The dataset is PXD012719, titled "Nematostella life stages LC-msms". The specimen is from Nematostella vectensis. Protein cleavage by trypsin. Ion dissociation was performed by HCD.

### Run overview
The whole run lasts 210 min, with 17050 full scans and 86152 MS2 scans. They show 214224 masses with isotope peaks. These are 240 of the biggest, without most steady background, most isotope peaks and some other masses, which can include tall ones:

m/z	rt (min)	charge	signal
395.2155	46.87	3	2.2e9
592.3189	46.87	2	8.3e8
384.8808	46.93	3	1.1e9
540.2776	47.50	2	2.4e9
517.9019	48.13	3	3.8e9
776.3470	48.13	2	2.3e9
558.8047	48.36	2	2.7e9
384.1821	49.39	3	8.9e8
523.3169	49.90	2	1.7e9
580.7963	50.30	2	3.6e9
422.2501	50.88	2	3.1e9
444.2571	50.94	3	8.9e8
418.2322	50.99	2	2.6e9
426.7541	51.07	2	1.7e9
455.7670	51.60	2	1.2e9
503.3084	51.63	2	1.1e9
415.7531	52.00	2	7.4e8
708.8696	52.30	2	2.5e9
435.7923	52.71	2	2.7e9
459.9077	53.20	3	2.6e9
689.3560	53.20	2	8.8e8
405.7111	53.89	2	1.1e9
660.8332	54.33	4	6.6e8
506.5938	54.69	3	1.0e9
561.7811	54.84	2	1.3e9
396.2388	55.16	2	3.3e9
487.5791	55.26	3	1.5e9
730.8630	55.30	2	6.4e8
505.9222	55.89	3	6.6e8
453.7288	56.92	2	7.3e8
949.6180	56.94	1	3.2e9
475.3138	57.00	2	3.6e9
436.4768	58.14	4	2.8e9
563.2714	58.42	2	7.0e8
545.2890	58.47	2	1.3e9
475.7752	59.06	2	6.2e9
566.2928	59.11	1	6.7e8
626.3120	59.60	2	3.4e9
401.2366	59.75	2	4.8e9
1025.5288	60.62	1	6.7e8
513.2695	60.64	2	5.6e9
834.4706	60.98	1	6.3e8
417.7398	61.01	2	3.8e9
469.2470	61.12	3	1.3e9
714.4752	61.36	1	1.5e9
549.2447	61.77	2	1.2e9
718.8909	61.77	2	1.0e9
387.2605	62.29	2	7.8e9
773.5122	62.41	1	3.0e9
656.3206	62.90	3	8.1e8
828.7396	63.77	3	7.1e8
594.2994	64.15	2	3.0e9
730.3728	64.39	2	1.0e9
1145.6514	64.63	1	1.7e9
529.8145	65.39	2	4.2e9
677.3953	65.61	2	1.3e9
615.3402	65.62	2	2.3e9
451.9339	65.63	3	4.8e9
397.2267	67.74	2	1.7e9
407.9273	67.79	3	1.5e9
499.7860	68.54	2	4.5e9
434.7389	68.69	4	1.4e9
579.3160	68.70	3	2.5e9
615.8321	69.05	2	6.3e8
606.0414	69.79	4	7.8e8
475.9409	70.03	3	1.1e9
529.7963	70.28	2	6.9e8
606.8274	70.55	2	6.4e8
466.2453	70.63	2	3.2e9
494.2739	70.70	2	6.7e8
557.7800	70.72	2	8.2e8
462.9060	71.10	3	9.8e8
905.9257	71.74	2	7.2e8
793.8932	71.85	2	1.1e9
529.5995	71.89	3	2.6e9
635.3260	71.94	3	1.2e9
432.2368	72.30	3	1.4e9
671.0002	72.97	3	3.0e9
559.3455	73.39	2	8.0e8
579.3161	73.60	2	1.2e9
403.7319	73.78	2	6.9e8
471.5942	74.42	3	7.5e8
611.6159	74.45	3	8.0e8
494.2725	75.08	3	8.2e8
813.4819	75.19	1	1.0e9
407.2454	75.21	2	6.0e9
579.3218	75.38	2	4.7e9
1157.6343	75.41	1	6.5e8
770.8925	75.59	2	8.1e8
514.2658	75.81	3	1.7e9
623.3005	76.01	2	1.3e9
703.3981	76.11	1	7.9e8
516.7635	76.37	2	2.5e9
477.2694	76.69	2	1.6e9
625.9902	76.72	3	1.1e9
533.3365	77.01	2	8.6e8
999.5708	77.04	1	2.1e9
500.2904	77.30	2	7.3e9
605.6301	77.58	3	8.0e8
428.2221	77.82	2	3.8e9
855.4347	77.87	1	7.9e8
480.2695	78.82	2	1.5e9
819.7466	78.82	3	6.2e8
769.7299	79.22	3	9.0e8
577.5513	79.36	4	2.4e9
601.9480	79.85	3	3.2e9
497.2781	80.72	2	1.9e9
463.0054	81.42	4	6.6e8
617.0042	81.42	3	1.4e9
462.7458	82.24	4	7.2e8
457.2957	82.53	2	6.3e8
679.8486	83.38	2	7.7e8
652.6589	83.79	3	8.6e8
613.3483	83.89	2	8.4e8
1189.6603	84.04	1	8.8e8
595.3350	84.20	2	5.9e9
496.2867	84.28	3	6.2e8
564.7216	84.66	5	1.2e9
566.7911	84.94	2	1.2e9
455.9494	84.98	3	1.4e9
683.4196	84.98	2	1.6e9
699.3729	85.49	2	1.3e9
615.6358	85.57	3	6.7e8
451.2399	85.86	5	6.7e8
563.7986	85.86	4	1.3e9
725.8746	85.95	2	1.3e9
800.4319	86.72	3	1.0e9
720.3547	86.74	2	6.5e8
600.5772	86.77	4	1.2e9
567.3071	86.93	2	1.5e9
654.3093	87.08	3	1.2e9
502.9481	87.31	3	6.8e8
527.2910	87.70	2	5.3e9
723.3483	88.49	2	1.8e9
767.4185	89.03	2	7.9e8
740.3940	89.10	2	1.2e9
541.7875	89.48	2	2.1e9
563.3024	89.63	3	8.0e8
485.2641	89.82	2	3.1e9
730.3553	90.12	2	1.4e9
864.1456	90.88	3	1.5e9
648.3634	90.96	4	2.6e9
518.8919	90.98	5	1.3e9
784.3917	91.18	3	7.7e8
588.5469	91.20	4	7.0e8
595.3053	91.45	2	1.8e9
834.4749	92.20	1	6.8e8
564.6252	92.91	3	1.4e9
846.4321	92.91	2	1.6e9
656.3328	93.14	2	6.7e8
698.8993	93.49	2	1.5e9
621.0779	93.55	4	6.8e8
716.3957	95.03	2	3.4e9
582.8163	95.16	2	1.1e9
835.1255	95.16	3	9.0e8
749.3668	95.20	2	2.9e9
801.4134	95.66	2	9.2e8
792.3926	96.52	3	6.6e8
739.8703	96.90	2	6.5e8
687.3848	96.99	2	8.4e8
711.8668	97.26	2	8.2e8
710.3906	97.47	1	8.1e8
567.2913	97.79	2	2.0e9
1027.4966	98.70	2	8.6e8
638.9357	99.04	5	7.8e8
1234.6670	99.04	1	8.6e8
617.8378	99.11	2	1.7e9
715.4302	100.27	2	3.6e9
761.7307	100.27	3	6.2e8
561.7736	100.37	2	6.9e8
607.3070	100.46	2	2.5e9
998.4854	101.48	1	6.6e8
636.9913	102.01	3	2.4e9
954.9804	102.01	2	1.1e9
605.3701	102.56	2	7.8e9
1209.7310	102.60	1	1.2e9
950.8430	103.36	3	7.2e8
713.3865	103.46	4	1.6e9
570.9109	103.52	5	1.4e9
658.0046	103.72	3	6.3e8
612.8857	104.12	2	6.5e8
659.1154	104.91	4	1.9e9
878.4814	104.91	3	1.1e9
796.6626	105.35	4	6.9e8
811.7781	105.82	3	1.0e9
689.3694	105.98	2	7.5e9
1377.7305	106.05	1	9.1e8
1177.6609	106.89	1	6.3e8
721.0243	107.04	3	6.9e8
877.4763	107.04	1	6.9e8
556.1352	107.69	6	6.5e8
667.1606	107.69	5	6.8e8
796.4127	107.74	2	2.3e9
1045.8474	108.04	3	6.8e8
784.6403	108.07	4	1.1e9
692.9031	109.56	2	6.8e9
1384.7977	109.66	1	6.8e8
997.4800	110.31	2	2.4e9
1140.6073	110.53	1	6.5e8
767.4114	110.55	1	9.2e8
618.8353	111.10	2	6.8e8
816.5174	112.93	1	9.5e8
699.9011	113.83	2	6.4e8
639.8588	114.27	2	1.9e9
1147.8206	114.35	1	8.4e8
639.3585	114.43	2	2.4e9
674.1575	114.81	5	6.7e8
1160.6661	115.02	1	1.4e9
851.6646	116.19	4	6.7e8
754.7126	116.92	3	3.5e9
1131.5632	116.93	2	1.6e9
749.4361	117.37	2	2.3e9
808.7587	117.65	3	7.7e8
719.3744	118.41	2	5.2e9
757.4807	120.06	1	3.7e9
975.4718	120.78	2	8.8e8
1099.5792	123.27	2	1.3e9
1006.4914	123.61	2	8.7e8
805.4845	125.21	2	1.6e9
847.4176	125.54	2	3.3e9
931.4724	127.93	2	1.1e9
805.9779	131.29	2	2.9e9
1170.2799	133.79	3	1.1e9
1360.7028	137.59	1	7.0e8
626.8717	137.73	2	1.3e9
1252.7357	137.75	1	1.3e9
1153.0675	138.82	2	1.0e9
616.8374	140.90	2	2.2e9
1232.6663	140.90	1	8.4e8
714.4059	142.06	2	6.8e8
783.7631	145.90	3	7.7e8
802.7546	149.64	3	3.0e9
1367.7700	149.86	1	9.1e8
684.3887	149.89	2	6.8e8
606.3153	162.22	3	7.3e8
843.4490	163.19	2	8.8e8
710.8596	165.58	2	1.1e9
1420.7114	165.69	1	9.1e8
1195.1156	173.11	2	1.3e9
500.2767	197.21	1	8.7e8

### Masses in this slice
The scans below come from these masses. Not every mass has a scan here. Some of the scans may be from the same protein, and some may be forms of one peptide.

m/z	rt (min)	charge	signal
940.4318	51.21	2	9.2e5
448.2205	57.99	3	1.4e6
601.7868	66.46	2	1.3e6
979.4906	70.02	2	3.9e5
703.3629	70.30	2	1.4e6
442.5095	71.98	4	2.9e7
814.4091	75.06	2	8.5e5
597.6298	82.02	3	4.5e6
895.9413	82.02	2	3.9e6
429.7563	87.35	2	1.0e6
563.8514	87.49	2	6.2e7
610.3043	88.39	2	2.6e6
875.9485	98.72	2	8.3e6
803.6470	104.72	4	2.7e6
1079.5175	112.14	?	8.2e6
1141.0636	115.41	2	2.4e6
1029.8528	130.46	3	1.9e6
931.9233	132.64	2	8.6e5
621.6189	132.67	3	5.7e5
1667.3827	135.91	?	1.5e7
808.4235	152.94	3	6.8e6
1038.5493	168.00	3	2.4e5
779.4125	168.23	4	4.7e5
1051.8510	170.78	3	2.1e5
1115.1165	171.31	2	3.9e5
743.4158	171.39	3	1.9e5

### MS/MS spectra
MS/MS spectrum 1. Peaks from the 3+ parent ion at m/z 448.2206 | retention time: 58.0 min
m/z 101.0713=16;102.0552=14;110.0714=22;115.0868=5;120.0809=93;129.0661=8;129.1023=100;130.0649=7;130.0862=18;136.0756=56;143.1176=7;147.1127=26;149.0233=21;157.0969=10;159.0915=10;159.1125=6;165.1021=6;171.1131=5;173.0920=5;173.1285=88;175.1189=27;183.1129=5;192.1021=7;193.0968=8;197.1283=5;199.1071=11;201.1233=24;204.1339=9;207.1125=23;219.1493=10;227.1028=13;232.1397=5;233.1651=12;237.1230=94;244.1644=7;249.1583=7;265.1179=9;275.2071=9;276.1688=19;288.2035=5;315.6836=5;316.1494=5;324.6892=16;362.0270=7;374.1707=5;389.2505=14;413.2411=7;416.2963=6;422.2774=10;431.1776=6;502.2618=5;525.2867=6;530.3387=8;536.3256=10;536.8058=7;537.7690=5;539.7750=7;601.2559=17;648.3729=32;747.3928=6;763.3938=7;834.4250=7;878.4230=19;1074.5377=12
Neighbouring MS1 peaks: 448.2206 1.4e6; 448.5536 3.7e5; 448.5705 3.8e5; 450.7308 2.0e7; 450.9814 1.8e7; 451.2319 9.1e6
Sequence: TYSLDDPEFKK
Assignment confidence: confident
From: Steroid 21-hydroxylase (NEMVEDRAFT_v1g164939, A7S0I4)
Fragment matches: 102.06 imm(E), 120.08 imm(F), 129.10 y(1)-H2O+, 130.09 y(1)-NH3+, 136.08 imm(Y), 147.11 y(1)+, 237.12 a(2)+, 265.12 b(2)+, 275.21 y(2)+, 315.68 y(5)-H2O++, 316.15 SLD internal, 324.69 y(5)++, 374.17 PEF internal, 422.28 y(3)+, 431.18 SLDD internal, 502.26 PEFK internal, 539.78 y(9)++, 648.37 y(5)+, 763.39 y(6)+, 878.42 y(7)+

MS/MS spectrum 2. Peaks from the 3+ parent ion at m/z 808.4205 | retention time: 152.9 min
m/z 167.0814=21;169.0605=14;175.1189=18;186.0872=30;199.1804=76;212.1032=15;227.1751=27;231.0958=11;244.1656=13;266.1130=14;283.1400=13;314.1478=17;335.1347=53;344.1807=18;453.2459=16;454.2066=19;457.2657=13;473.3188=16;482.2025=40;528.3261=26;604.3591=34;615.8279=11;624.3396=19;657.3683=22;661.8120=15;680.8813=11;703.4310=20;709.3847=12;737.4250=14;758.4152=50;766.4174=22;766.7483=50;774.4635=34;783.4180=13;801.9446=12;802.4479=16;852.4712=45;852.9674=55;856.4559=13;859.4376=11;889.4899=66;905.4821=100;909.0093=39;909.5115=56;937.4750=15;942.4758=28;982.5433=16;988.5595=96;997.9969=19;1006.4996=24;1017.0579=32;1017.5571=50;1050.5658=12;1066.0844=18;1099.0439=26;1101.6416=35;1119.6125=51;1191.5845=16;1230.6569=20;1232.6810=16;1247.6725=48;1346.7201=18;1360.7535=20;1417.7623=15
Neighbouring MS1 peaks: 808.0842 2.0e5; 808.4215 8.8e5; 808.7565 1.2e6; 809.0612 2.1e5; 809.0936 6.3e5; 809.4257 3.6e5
Sequence: LIGQQGDFFANMIVDAVMAVKR
Assignment confidence: confident
From: T-complex protein 1 subunit alpha (NEMVEDRAFT_v1g109595, A7S924)
Fragment matches: 175.12 y(1)+, 199.18 a(2)+, 227.18 b(2)+, 314.15 GQQ internal, 473.32 y(4)+, 604.36 y(5)+, 703.43 y(6)+, 709.38 y(13)++, 774.46 y(7)+, 856.46 y(15)++, 859.44 b(8)+, 889.49 y(8)+, 942.48 y(17)++, 988.56 y(9)+, 998.00 y(18)-NH3++, 1006.50 b(9)+, 1099.04 y(20)++, 1101.64 y(10)+, 1191.58 b(11)+, 1232.68 y(11)+, 1346.72 y(12)+, 1417.76 y(13)+

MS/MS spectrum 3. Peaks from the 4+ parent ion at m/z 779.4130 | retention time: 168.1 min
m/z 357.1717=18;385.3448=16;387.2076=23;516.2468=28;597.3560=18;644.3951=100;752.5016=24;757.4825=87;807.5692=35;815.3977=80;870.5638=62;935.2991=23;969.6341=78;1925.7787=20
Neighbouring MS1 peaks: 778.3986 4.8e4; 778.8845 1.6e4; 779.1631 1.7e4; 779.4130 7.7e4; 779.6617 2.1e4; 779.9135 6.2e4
Sequence: ILC[+57.0215]ELADLQDQEVGDGTTSVVILAAELLK isolated at M+1
Assignment confidence: probable
From: T-complex protein 1 subunit alpha (NEMVEDRAFT_v1g109595, A7S924)
Fragment matches: 387.21 b(3)+, 516.25 b(4)+, 644.40 y(6)+, 757.48 y(7)+, 815.40 b(7)+, 870.56 y(8)+, 969.63 y(9)+

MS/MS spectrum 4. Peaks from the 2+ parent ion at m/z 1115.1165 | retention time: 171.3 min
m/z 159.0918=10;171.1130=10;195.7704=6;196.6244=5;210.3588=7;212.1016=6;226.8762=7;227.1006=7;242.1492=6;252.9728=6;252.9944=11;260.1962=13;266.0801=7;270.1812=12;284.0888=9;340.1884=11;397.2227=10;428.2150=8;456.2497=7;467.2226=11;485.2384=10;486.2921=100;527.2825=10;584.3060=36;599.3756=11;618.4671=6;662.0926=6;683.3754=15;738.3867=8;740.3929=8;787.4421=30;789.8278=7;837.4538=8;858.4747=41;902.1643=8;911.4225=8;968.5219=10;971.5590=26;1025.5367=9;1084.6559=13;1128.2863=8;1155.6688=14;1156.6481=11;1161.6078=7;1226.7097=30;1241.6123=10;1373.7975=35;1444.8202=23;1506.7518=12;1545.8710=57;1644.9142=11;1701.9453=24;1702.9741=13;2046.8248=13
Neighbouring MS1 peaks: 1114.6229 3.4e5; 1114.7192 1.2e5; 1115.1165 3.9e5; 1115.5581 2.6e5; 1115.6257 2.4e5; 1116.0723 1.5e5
Sequence: AVVEGAGVTAFAAILAGMLPELK isolated at M+1
Assignment confidence: confident
From: L-serine deaminase (NEMVEDRAFT_v1g84834, A7RKN0)
Fragment matches: 171.11 b(2)+, 227.10 PE internal, 242.15 LAG internal, 260.20 y(2)+, 270.18 b(3)+, 340.19 LPE internal, 456.25 b(5)+, 486.29 y(4)+, 527.28 b(6)+, 584.31 b(7)+, 599.38 y(5)+, 683.38 b(8)+, 787.44 y(7)+, 837.45 b(10)-H2O+, 858.47 y(8)+, 971.56 y(9)+, 1084.66 y(10)+, 1155.67 y(11)+, 1226.71 y(12)+, 1373.80 y(13)+, 1444.82 y(14)+, 1545.87 y(15)+, 1644.91 y(16)+, 1701.95 y(17)+

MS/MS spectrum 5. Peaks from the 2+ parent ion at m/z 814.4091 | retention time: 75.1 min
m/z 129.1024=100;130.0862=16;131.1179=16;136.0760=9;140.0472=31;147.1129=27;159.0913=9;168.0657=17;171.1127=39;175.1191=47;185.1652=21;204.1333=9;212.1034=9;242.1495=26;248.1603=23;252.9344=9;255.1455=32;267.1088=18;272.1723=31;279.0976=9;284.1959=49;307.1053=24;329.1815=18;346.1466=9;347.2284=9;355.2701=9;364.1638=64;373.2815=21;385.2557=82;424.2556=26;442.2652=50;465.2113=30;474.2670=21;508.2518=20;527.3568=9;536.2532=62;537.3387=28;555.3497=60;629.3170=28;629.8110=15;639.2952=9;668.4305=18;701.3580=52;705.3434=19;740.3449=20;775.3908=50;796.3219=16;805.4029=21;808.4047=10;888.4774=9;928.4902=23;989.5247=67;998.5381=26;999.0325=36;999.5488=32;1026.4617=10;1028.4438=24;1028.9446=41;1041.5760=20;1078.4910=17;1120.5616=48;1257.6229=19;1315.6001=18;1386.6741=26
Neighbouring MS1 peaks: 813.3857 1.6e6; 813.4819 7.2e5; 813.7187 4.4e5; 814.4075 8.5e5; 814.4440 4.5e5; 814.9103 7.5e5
Sequence: IQEHMTISVDELGR
Assignment confidence: confident
From: T-complex protein 1 subunit alpha (NEMVEDRAFT_v1g109595, A7S924)
Fragment matches: 175.12 y(1)+, 242.15 b(2)+, 474.27 y(4)+, 508.25 b(4)+, 629.32 y(11)++, 639.30 b(5)+, 740.34 b(6)+, 775.39 y(7)+, 805.40 p-H2O++, 888.48 y(8)+, 989.52 y(9)+, 1120.56 y(10)+, 1257.62 y(11)+, 1386.67 y(12)+

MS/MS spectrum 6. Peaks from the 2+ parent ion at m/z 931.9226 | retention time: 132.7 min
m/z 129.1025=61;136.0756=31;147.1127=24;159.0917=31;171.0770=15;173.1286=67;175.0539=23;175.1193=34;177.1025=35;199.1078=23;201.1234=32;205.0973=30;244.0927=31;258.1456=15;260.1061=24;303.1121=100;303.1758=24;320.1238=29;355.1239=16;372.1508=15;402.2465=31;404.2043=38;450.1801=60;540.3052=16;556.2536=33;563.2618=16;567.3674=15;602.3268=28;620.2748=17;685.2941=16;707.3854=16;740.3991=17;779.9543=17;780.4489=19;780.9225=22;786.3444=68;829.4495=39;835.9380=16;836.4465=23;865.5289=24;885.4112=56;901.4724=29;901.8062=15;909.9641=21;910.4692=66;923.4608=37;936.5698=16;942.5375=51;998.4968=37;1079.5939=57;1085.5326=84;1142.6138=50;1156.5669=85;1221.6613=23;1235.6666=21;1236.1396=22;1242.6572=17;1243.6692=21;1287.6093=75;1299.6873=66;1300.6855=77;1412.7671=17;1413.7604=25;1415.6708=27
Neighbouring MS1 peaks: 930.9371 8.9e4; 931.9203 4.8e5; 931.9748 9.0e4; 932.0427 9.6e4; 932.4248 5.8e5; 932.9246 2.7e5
Sequence: GFDQQMASLVTEYMSR
Assignment confidence: confident
From: thioredoxin-disulfide reductase (NADPH) (NEMVEDRAFT_v1g88954, A7RPR5)
Fragment matches: 136.08 imm(Y), 175.12 y(1)+, 177.10 a(2)+, 205.10 b(2)+, 320.12 b(3)+, 372.15 DQQ internal, 556.25 y(4)+, 685.29 y(5)+, 786.34 y(6)+, 885.41 y(7)+, 998.50 y(8)+, 1085.53 y(9)+, 1156.57 y(10)+, 1287.61 y(11)+, 1415.67 y(12)+

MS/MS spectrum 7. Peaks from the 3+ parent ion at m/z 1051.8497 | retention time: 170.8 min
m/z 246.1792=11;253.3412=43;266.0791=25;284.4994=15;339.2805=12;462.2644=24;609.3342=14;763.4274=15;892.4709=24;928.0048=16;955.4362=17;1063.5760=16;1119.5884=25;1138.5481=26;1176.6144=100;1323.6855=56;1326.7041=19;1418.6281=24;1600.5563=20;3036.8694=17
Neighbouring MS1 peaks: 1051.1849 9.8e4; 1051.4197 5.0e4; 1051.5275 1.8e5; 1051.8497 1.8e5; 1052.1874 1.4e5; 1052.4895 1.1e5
Sequence: AVGMVTDDHVIMMLSDIFGGGLESTISSLR isolated at M+2
Assignment confidence: possible
From: Steroid 21-hydroxylase (NEMVEDRAFT_v1g164939, A7S0I4), if the peptide is right
Fragment matches: 462.26 y(4)+, 763.43 y(7)+, 892.47 y(8)+, 1119.59 y(11)+, 1138.55 b(11)+, 1176.61 y(12)+, 1323.69 y(13)+

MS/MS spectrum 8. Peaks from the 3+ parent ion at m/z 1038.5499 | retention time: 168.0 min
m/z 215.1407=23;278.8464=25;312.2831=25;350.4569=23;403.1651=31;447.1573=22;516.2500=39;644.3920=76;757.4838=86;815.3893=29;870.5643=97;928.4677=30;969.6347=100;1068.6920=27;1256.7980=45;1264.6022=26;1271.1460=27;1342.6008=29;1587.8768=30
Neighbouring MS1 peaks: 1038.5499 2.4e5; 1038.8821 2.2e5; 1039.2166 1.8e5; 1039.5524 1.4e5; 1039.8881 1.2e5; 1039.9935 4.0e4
Sequence: ILC[+57.0215]ELADLQDQEVGDGTTSVVILAAELLK
Assignment confidence: probable
From: T-complex protein 1 subunit alpha (NEMVEDRAFT_v1g109595, A7S924)
Fragment matches: 403.17 LC[+57.0215]E internal, 516.25 b(4)+, 644.39 y(6)+, 757.48 y(7)+, 815.39 b(7)+, 870.56 y(8)+, 928.47 b(8)+, 969.63 y(9)+, 1068.69 y(10)+, 1256.80 y(12)+

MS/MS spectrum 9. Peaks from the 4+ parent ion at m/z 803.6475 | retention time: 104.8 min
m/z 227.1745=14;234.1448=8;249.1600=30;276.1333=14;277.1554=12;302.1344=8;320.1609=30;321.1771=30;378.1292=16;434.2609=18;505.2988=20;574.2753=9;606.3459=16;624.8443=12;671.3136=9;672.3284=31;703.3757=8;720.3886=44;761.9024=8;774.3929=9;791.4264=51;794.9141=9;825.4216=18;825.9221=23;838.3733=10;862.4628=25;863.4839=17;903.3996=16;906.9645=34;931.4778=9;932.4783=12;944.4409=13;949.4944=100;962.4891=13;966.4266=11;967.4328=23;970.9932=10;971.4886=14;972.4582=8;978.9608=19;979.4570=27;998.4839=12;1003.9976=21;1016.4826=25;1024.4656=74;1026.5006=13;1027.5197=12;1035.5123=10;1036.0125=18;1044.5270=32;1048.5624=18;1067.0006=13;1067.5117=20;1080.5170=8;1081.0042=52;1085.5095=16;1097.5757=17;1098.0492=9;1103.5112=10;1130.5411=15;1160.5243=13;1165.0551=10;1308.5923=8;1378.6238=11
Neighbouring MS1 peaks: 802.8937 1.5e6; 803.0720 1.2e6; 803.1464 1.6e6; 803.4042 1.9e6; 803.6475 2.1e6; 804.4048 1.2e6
Sequence: YIQEHMTISVDELGRDC[+57.0215]IVSAANTALSSK isolated at M+3
Assignment confidence: confident
From: T-complex protein 1 subunit alpha (NEMVEDRAFT_v1g109595, A7S924)
Fragment matches: 234.14 y(2)+, 249.16 a(2)+, 277.16 b(2)+, 302.13 SVD internal, 321.18 y(3)+, 434.26 y(4)+, 505.30 y(5)+, 606.35 y(6)+, 671.31 b(5)+, 720.39 y(7)+, 774.39 y(8)-NH3+, 791.43 y(8)+, 825.42 y(16)++, 825.92 y(16)++ iso1, 862.46 y(9)+, 903.40 b(7)+, 931.48 y(10)-H2O+, 932.48 y(10)-H2O+ iso1, 944.44 b(16)++, 949.49 y(10)+, 998.48 b(8)-H2O+, 1004.00 y(19)++, 1016.48 b(8)+, 1024.47 b(17)++, 1044.53 y(20)-H2O++, 1048.56 y(11)+, 1081.00 b(18)++, 1085.51 b(9)-H2O+, 1103.51 b(9)+, 1130.54 b(19)++, 1165.06 b(20)-H2O++

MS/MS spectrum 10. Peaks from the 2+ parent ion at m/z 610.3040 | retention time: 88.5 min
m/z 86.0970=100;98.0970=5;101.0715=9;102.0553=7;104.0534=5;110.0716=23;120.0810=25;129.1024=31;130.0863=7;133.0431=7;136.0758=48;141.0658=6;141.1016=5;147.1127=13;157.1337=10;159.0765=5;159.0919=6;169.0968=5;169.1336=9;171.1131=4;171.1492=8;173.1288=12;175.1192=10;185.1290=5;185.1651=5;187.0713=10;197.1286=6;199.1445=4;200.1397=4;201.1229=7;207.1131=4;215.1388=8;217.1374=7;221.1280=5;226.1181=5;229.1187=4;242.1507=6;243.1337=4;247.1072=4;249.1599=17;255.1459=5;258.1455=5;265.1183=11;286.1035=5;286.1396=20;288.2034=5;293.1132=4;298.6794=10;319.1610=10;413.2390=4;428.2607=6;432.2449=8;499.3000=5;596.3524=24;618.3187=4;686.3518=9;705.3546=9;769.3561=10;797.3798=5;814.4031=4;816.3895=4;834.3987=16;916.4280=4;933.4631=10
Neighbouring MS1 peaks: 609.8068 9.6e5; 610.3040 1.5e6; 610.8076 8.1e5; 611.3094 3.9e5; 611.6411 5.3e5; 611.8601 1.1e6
Sequence: EYLQFTGSFK
Assignment confidence: probable
From: L-serine deaminase (NEMVEDRAFT_v1g84834, A7RKN0)
Fragment matches: 86.10 imm(L/I), 101.07 imm(Q), 102.06 a(1)+, 120.08 imm(F), 129.10 y(1)-H2O+, 130.09 y(1)-NH3+, 136.08 imm(Y), 147.11 y(1)+, 265.12 a(2)+, 293.11 b(2)+, 686.35 y(6)+, 797.38 y(7)-NH3+, 814.40 y(7)+

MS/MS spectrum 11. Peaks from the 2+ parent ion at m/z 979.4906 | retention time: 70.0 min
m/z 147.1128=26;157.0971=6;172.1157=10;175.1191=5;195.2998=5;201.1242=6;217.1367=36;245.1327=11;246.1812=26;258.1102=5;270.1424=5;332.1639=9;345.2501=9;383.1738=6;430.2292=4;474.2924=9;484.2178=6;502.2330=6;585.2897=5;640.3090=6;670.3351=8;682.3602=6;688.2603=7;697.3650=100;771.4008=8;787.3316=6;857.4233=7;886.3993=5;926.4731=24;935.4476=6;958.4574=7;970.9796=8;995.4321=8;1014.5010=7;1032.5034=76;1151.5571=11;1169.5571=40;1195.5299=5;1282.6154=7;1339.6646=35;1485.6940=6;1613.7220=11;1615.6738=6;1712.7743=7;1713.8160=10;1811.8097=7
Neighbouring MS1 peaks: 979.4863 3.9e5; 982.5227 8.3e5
Sequence: MLSSTVGIHPTC[+57.0215]AEEVVK
Assignment confidence: confident
From: thioredoxin-disulfide reductase (NADPH) (NEMVEDRAFT_v1g88954, A7RPR5)
Fragment matches: 147.11 y(1)+, 157.10 VG internal, 201.12 LS internal, 217.14 a(2)+, 245.13 b(2)+, 246.18 y(2)+, 332.16 b(3)+, 345.25 y(3)+, 474.29 y(4)+, 502.23 b(5)-H2O+, 585.29 y(10)++, 670.34 y(12)++, 688.26 PTC[+57.0215]AEE internal, 771.40 b(8)-H2O+, 857.42 y(16)++, 926.47 b(9)+, 935.45 y(8)+, 970.98 p-NH3++, 1014.50 y(9)-H2O+, 1032.50 y(9)+, 1151.56 y(10)-H2O+, 1169.56 y(10)+, 1339.66 y(12)+, 1613.72 b(15)+, 1712.77 b(16)+

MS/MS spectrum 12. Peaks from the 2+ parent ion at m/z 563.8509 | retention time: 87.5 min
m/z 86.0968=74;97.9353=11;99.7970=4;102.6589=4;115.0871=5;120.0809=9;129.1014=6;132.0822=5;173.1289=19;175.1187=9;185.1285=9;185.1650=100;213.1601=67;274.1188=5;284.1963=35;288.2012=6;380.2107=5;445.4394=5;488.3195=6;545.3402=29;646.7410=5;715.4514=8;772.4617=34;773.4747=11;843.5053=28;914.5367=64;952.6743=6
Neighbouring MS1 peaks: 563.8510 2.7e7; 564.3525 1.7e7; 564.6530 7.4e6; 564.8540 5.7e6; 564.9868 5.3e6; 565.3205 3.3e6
Sequence: VLAAGGLGSIIR
Assignment confidence: confident
From: Actin-related protein 2/3 complex subunit 5 (NEMVEDRAFT_v1g182709, A7RWB9)
Fragment matches: 86.10 imm(L/I), 175.12 y(1)+, 185.13 LA internal, 185.17 a(2)+, 213.16 b(2)+, 284.20 b(3)+, 288.20 y(2)+, 488.32 y(4)+, 545.34 y(5)+, 715.45 y(7)+, 772.46 y(8)+, 843.51 y(9)+, 914.54 y(10)+

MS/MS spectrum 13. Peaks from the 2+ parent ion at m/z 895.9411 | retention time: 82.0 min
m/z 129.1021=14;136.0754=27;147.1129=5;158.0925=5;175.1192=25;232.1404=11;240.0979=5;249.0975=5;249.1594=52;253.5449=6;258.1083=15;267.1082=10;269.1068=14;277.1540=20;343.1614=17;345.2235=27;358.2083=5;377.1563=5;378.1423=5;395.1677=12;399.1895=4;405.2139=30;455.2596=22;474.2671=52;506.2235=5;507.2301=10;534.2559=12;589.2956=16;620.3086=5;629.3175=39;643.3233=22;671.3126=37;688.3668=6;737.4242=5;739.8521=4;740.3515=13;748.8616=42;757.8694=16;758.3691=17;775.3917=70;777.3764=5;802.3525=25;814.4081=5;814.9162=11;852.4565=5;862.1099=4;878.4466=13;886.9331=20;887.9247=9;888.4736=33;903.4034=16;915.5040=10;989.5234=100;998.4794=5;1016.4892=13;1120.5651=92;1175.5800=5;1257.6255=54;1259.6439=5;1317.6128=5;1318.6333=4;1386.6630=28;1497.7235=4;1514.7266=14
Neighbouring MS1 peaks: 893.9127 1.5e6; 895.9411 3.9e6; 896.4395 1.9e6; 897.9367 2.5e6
Compared with scan 5, the neutral mass is about 163.06 Da heavier. Recurring here: that scan's y(4)+, y(7)+, y(8)+, y(9)+, y(10)+, y(11)+, y(11)++ and y(12)+. Moved by the same mass: that scan's b(2)+ to 405.21 (b(3)+ here), b(4)+ to 671.31 (b(5)+ here), b(5)+ to 802.35 (b(6)+ here), b(6)+ to 903.40 (b(7)+ here).
Sequence: YIQEHMTISVDELGR
Assignment confidence: confident
From: T-complex protein 1 subunit alpha (NEMVEDRAFT_v1g109595, A7S924)
Fragment matches: 136.08 imm(Y), 158.09 y(1)-NH3+, 175.12 y(1)+, 232.14 y(2)+, 240.10 QE-H2O internal, 249.10 EH-H2O internal, 249.16 a(2)+, 258.11 QE internal, 267.11 EH internal, 269.11 HM internal, 277.15 b(2)+, 345.22 y(3)+, 377.16 QEH-H2O internal, 395.17 QEH internal, 405.21 b(3)+, 474.27 y(4)+, 534.26 b(4)+, 589.30 y(5)+, 620.31 y(11)-H2O++, 629.32 y(11)++, 643.32 a(5)+, 671.31 b(5)+, 688.37 y(6)+, 748.86 y(13)-H2O++, 757.87 y(13)++, 758.37 y(7)-NH3+, 775.39 y(7)+, 802.35 b(6)+, 814.41 y(14)++, 814.92 y(14)++ iso1, 886.93 p-H2O++, 888.47 y(8)+, 903.40 b(7)+, 989.52 y(9)+, 998.48 b(8)-H2O+, 1016.49 b(8)+, 1120.57 y(10)+, 1257.63 y(11)+, 1317.61 b(11)+, 1386.66 y(12)+, 1514.73 y(13)+

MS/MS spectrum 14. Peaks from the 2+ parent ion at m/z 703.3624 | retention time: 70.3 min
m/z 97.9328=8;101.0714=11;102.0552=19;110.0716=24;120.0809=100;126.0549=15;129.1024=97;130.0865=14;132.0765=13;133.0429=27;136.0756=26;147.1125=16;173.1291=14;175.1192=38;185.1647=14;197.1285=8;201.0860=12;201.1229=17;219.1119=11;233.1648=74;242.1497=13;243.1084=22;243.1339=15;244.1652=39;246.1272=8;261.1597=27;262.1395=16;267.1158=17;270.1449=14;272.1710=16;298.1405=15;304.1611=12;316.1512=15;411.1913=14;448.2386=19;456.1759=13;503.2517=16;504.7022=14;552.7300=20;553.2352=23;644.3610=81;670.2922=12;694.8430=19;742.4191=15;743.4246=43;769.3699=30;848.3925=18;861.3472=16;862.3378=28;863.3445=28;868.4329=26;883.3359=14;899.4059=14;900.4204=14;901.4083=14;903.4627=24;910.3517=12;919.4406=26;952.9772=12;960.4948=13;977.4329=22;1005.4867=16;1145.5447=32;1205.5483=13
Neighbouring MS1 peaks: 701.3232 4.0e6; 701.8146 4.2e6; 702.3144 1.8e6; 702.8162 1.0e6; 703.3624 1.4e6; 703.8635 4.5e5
Sequence: FINQC[+57.0215]VPVSVDK
Assignment confidence: confident
From: thioredoxin-disulfide reductase (NADPH) (NEMVEDRAFT_v1g88954, A7RPR5)
Fragment matches: 101.07 imm(Q), 120.08 imm(F), 129.10 y(1)-H2O+, 130.09 y(1)-NH3+, 133.04 imm(C(cam)), 147.11 y(1)+, 233.16 a(2)+, 261.16 b(2)+, 262.14 y(2)+, 448.24 y(4)+, 644.36 y(6)+, 694.84 p-NH3++, 743.42 y(7)+, 903.46 y(8)+

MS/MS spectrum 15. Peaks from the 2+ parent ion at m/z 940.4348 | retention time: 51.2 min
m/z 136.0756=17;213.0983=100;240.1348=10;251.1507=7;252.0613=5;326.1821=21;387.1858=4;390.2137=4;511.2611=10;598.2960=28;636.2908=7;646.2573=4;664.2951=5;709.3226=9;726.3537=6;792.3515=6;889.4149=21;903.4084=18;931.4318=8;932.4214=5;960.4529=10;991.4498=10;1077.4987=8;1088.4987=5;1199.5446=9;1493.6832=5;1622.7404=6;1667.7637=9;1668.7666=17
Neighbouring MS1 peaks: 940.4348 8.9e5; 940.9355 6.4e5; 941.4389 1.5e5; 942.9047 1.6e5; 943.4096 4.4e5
Sequence: KEEGGYQQAYQSGQLHG
Assignment confidence: confident
From: T-complex protein 1 subunit alpha (NEMVEDRAFT_v1g109595, A7S924)
Fragment matches: 136.08 imm(Y), 213.10 y(2)+, 240.13 b(2)-H2O+, 251.15 LH internal, 326.18 y(3)+, 387.19 b(3)+, 511.26 y(5)+, 598.30 y(6)+, 664.30 b(6)+, 709.32 y(7)-NH3+, 726.35 y(7)+, 792.35 b(7)+, 889.41 y(8)+, 931.43 p-H2O++, 960.45 y(9)+, 991.45 b(9)+, 1088.50 y(10)+, 1199.54 y(11)-NH3+, 1493.68 y(14)+, 1667.76 b(15)+, 1668.77 b(15)+ iso1

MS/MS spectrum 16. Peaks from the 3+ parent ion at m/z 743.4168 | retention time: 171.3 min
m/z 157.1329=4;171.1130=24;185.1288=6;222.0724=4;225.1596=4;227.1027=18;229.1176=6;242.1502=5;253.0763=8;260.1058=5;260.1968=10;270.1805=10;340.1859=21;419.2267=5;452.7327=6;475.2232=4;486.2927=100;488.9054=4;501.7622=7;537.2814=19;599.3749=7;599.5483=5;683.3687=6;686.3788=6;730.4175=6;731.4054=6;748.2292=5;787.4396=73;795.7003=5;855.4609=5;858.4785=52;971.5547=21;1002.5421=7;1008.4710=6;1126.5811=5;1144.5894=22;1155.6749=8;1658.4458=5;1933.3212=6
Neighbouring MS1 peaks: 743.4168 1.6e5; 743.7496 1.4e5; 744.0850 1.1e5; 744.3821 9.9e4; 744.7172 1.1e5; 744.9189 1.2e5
Sequence: AVVEGAGVTAFAAILAGMLPELK
Assignment confidence: confident
From: L-serine deaminase (NEMVEDRAFT_v1g84834, A7RKN0)
Fragment matches: 157.13 AI-CO internal, 171.11 b(2)+, 185.13 AI internal, 227.10 PE internal, 229.12 VE internal, 242.15 LAG internal, 260.11 AGM internal, 260.20 y(2)+, 270.18 b(3)+, 340.19 LPE internal, 419.23 VTAF internal, 486.29 y(4)+, 599.37 y(5)+, 683.37 b(8)+, 730.42 y(6)+, 787.44 y(7)+, 855.46 b(10)+, 858.48 y(8)+, 971.55 y(9)+, 1002.54 b(11)+, 1126.58 b(13)-H2O+, 1144.59 b(13)+, 1155.67 y(11)+

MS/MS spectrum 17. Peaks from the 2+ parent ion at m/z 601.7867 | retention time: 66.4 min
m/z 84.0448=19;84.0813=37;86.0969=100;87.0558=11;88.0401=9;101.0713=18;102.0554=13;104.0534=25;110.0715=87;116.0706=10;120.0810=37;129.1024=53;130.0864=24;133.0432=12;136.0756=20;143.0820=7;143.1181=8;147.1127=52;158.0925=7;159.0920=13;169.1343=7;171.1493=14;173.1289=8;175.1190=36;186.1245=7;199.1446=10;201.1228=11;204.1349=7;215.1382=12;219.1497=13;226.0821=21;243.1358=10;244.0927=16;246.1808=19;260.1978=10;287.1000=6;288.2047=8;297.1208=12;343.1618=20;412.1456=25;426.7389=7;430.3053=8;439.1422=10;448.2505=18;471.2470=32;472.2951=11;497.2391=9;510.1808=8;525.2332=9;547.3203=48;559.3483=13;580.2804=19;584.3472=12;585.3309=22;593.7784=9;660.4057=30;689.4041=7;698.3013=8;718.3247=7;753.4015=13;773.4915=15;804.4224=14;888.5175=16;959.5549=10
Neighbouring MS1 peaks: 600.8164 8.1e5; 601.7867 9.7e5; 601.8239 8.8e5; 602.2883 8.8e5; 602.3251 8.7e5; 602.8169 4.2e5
Sequence: [+43.0058]-SMHDAIC[+57.0215]VVK
Assignment confidence: probable
From: T-complex protein 1 subunit alpha (NEMVEDRAFT_v1g109595, A7S924)
Fragment matches: 84.08 imm(K-NH3), 86.10 imm(L/I), 88.04 imm(D), 104.05 imm(M), 110.07 imm(H), 129.10 y(1)-H2O+, 130.09 y(1)-NH3+, 133.04 imm(C(cam)), 147.11 y(1)+, 246.18 y(2)+, 471.25 y(8)++, 689.40 y(6)+, 698.30 b(6)+, 804.42 y(7)+

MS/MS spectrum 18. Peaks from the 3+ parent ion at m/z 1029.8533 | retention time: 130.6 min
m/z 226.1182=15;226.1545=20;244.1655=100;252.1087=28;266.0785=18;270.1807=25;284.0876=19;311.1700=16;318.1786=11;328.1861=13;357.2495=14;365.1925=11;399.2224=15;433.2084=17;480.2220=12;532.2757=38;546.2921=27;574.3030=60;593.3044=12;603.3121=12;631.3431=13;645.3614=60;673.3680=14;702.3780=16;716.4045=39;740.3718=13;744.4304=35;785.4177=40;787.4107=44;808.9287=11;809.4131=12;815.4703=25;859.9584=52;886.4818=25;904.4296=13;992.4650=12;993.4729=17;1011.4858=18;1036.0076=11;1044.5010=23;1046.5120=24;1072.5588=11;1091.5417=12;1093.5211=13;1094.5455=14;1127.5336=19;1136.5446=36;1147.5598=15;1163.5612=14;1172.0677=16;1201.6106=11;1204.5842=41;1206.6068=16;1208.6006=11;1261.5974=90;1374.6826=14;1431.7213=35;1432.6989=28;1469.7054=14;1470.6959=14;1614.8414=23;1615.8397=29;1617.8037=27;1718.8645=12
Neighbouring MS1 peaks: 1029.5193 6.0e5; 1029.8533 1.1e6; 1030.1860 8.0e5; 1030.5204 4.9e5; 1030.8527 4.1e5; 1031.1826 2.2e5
Sequence: VAVLDFVAPSPQGSTWGIGGTC[+57.0215]VNVGC[+57.0215]IPK isolated at M+1
Assignment confidence: confident
From: thioredoxin-disulfide reductase (NADPH) (NEMVEDRAFT_v1g88954, A7RPR5)
Fragment matches: 226.12 PQ internal, 226.15 y(2)-H2O+, 244.17 y(2)+, 270.18 b(3)+, 318.18 FVA internal, 328.19 VLD internal, 357.25 y(3)+, 399.22 AVLD internal, 433.21 DFVA internal, 574.30 y(5)+, 645.36 b(6)+, 673.37 y(6)+, 744.43 b(7)+, 787.41 y(7)+, 815.47 b(8)+, 886.48 y(8)+, 1044.50 y(20)++, 1046.51 y(9)+, 1127.53 y(22)-H2O++, 1136.54 y(22)++, 1147.56 y(10)+, 1163.56 y(23)-NH3++, 1172.07 y(23)++, 1204.58 y(11)+, 1261.60 y(12)+, 1374.68 y(13)+, 1431.72 y(14)+, 1617.80 y(15)+

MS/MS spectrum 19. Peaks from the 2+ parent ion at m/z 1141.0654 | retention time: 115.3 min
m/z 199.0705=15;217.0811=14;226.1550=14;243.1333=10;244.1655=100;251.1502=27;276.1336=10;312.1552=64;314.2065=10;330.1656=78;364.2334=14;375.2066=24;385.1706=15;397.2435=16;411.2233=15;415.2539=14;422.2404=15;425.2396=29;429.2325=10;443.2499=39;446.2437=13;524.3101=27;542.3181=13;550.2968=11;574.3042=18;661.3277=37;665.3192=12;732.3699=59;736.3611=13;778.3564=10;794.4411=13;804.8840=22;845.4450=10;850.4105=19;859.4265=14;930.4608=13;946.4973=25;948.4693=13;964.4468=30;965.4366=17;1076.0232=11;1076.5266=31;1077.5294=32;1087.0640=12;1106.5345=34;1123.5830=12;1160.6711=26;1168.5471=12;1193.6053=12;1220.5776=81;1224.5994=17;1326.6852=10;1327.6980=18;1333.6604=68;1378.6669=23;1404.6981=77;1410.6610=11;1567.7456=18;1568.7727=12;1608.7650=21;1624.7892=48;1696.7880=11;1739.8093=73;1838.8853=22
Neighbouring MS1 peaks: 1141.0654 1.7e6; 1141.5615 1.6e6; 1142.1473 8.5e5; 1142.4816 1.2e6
Sequence: ESILVDGYALNC[+57.0215]TIASQAMPK
Assignment confidence: confident
From: T-complex protein 1 subunit alpha (NEMVEDRAFT_v1g109595, A7S924)
Fragment matches: 199.07 b(2)-H2O+, 217.08 b(2)+, 226.16 y(2)-H2O+, 244.17 y(2)+, 312.16 b(3)-H2O+, 314.21 SIL internal, 330.17 b(3)+, 375.21 y(3)+, 415.25 a(4)+, 425.24 b(4)-H2O+, 443.25 b(4)+, 446.24 y(4)+, 524.31 b(5)-H2O+, 542.32 b(5)+, 574.30 y(5)+, 661.33 y(6)+, 732.37 y(7)+, 859.43 b(8)-H2O+, 930.46 b(9)-H2O+, 946.50 y(9)+, 948.47 b(9)+, 1106.53 y(10)+, 1220.58 y(11)+, 1333.66 y(12)+, 1404.70 y(13)+, 1624.79 y(15)+, 1739.81 y(16)+, 1838.89 y(17)+

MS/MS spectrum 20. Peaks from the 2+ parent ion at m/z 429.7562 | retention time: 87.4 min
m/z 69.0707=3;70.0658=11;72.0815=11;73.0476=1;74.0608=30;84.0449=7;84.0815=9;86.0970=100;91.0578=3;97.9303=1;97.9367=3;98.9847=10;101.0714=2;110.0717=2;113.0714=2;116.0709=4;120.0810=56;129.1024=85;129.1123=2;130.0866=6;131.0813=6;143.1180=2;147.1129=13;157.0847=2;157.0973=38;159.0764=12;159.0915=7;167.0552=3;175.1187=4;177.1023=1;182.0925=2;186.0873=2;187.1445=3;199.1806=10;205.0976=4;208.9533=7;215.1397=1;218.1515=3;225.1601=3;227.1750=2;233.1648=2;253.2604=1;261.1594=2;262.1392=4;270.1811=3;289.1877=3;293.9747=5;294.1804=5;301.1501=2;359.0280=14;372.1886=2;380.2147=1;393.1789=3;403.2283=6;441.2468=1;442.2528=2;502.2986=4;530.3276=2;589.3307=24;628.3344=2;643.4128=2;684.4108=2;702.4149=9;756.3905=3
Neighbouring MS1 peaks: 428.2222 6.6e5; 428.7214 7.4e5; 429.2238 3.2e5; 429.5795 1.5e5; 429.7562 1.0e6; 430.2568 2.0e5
Sequence: [+43.0058]-ILSVNAAK
Assignment confidence: probable
From: T-complex protein 1 subunit alpha (NEMVEDRAFT_v1g109595, A7S924)
Fragment matches: 72.08 imm(V), 84.08 imm(K-NH3), 86.10 imm(L/I), 129.10 a(1)+, 130.09 y(1)-NH3+, 147.11 y(1)+, 157.10 b(1)+, 186.09 NA internal, 218.15 y(2)+, 270.18 b(2)+, 289.19 y(3)+, 301.15 SVN internal, 372.19 SVNA internal, 403.23 y(4)+, 502.30 y(5)+, 589.33 y(6)+, 684.41 y(7)-H2O+, 702.41 y(7)+

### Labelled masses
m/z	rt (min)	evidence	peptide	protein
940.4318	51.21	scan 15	KEEGGYQQAYQSGQLHG	T-complex protein 1 subunit alpha (A7S924)
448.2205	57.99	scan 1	TYSLDDPEFKK	Steroid 21-hydroxylase (A7S0I4)
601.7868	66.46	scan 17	[+43.0058]-SMHDAIC[+57.0215]VVK	T-complex protein 1 subunit alpha (A7S924)
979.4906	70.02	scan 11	MLSSTVGIHPTC[+57.0215]AEEVVK	thioredoxin-disulfide reductase (NADPH) (A7RPR5)
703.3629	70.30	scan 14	FINQC[+57.0215]VPVSVDK	thioredoxin-disulfide reductase (NADPH) (A7RPR5)
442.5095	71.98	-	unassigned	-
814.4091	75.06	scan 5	IQEHMTISVDELGR	T-complex protein 1 subunit alpha (A7S924)
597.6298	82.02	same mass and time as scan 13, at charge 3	YIQEHMTISVDELGR	T-complex protein 1 subunit alpha (A7S924)
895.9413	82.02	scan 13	YIQEHMTISVDELGR	T-complex protein 1 subunit alpha (A7S924)
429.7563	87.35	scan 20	[+43.0058]-ILSVNAAK	T-complex protein 1 subunit alpha (A7S924)
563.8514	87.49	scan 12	VLAAGGLGSIIR	Actin-related protein 2/3 complex subunit 5 (A7RWB9)
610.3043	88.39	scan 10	EYLQFTGSFK	L-serine deaminase (A7RKN0)
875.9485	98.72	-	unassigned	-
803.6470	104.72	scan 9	YIQEHMTISVDELGRDC[+57.0215]IVSAANTALSSK isolated at M+3	T-complex protein 1 subunit alpha (A7S924)
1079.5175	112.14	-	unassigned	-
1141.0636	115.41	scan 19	ESILVDGYALNC[+57.0215]TIASQAMPK	T-complex protein 1 subunit alpha (A7S924)
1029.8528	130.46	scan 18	VAVLDFVAPSPQGSTWGIGGTC[+57.0215]VNVGC[+57.0215]IPK isolated at M+1	thioredoxin-disulfide reductase (NADPH) (A7RPR5)
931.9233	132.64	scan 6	GFDQQMASLVTEYMSR	thioredoxin-disulfide reductase (NADPH) (A7RPR5)
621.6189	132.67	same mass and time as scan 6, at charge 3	GFDQQMASLVTEYMSR	thioredoxin-disulfide reductase (NADPH) (A7RPR5)
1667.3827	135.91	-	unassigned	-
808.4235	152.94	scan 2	LIGQQGDFFANMIVDAVMAVKR	T-complex protein 1 subunit alpha (A7S924)
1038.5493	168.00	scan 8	ILC[+57.0215]ELADLQDQEVGDGTTSVVILAAELLK	T-complex protein 1 subunit alpha (A7S924)
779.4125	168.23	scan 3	ILC[+57.0215]ELADLQDQEVGDGTTSVVILAAELLK isolated at M+1	T-complex protein 1 subunit alpha (A7S924)
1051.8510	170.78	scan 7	AVGMVTDDHVIMMLSDIFGGGLESTISSLR isolated at M+2 (uncertain)	Steroid 21-hydroxylase (A7S0I4), if the peptide is right
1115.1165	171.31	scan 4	AVVEGAGVTAFAAILAGMLPELK isolated at M+1	L-serine deaminase (A7RKN0)
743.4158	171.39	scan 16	AVVEGAGVTAFAAILAGMLPELK	L-serine deaminase (A7RKN0)

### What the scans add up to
- Scans 2, 3, 5, 8, 9, 13, 15, 17, 19 and 20: 9 peptides of T-complex protein 1 subunit alpha (NEMVEDRAFT_v1g109595, A7S924). These scans cover residues 24-52, 81-131, 157-177, 341-350, 401-408 and 488-504 of its 504 residues.
- Scans 4, 10 and 16: 2 peptides of L-serine deaminase (NEMVEDRAFT_v1g84834, A7RKN0). These scans cover residues 47-56 and 279-301 of its 408 residues.
- Scans 6, 11, 14 and 18: 4 peptides of thioredoxin-disulfide reductase (NADPH) (NEMVEDRAFT_v1g88954, A7RPR5). These scans cover residues 26-55, 216-231, 236-247 and 421-438 of its 454 residues.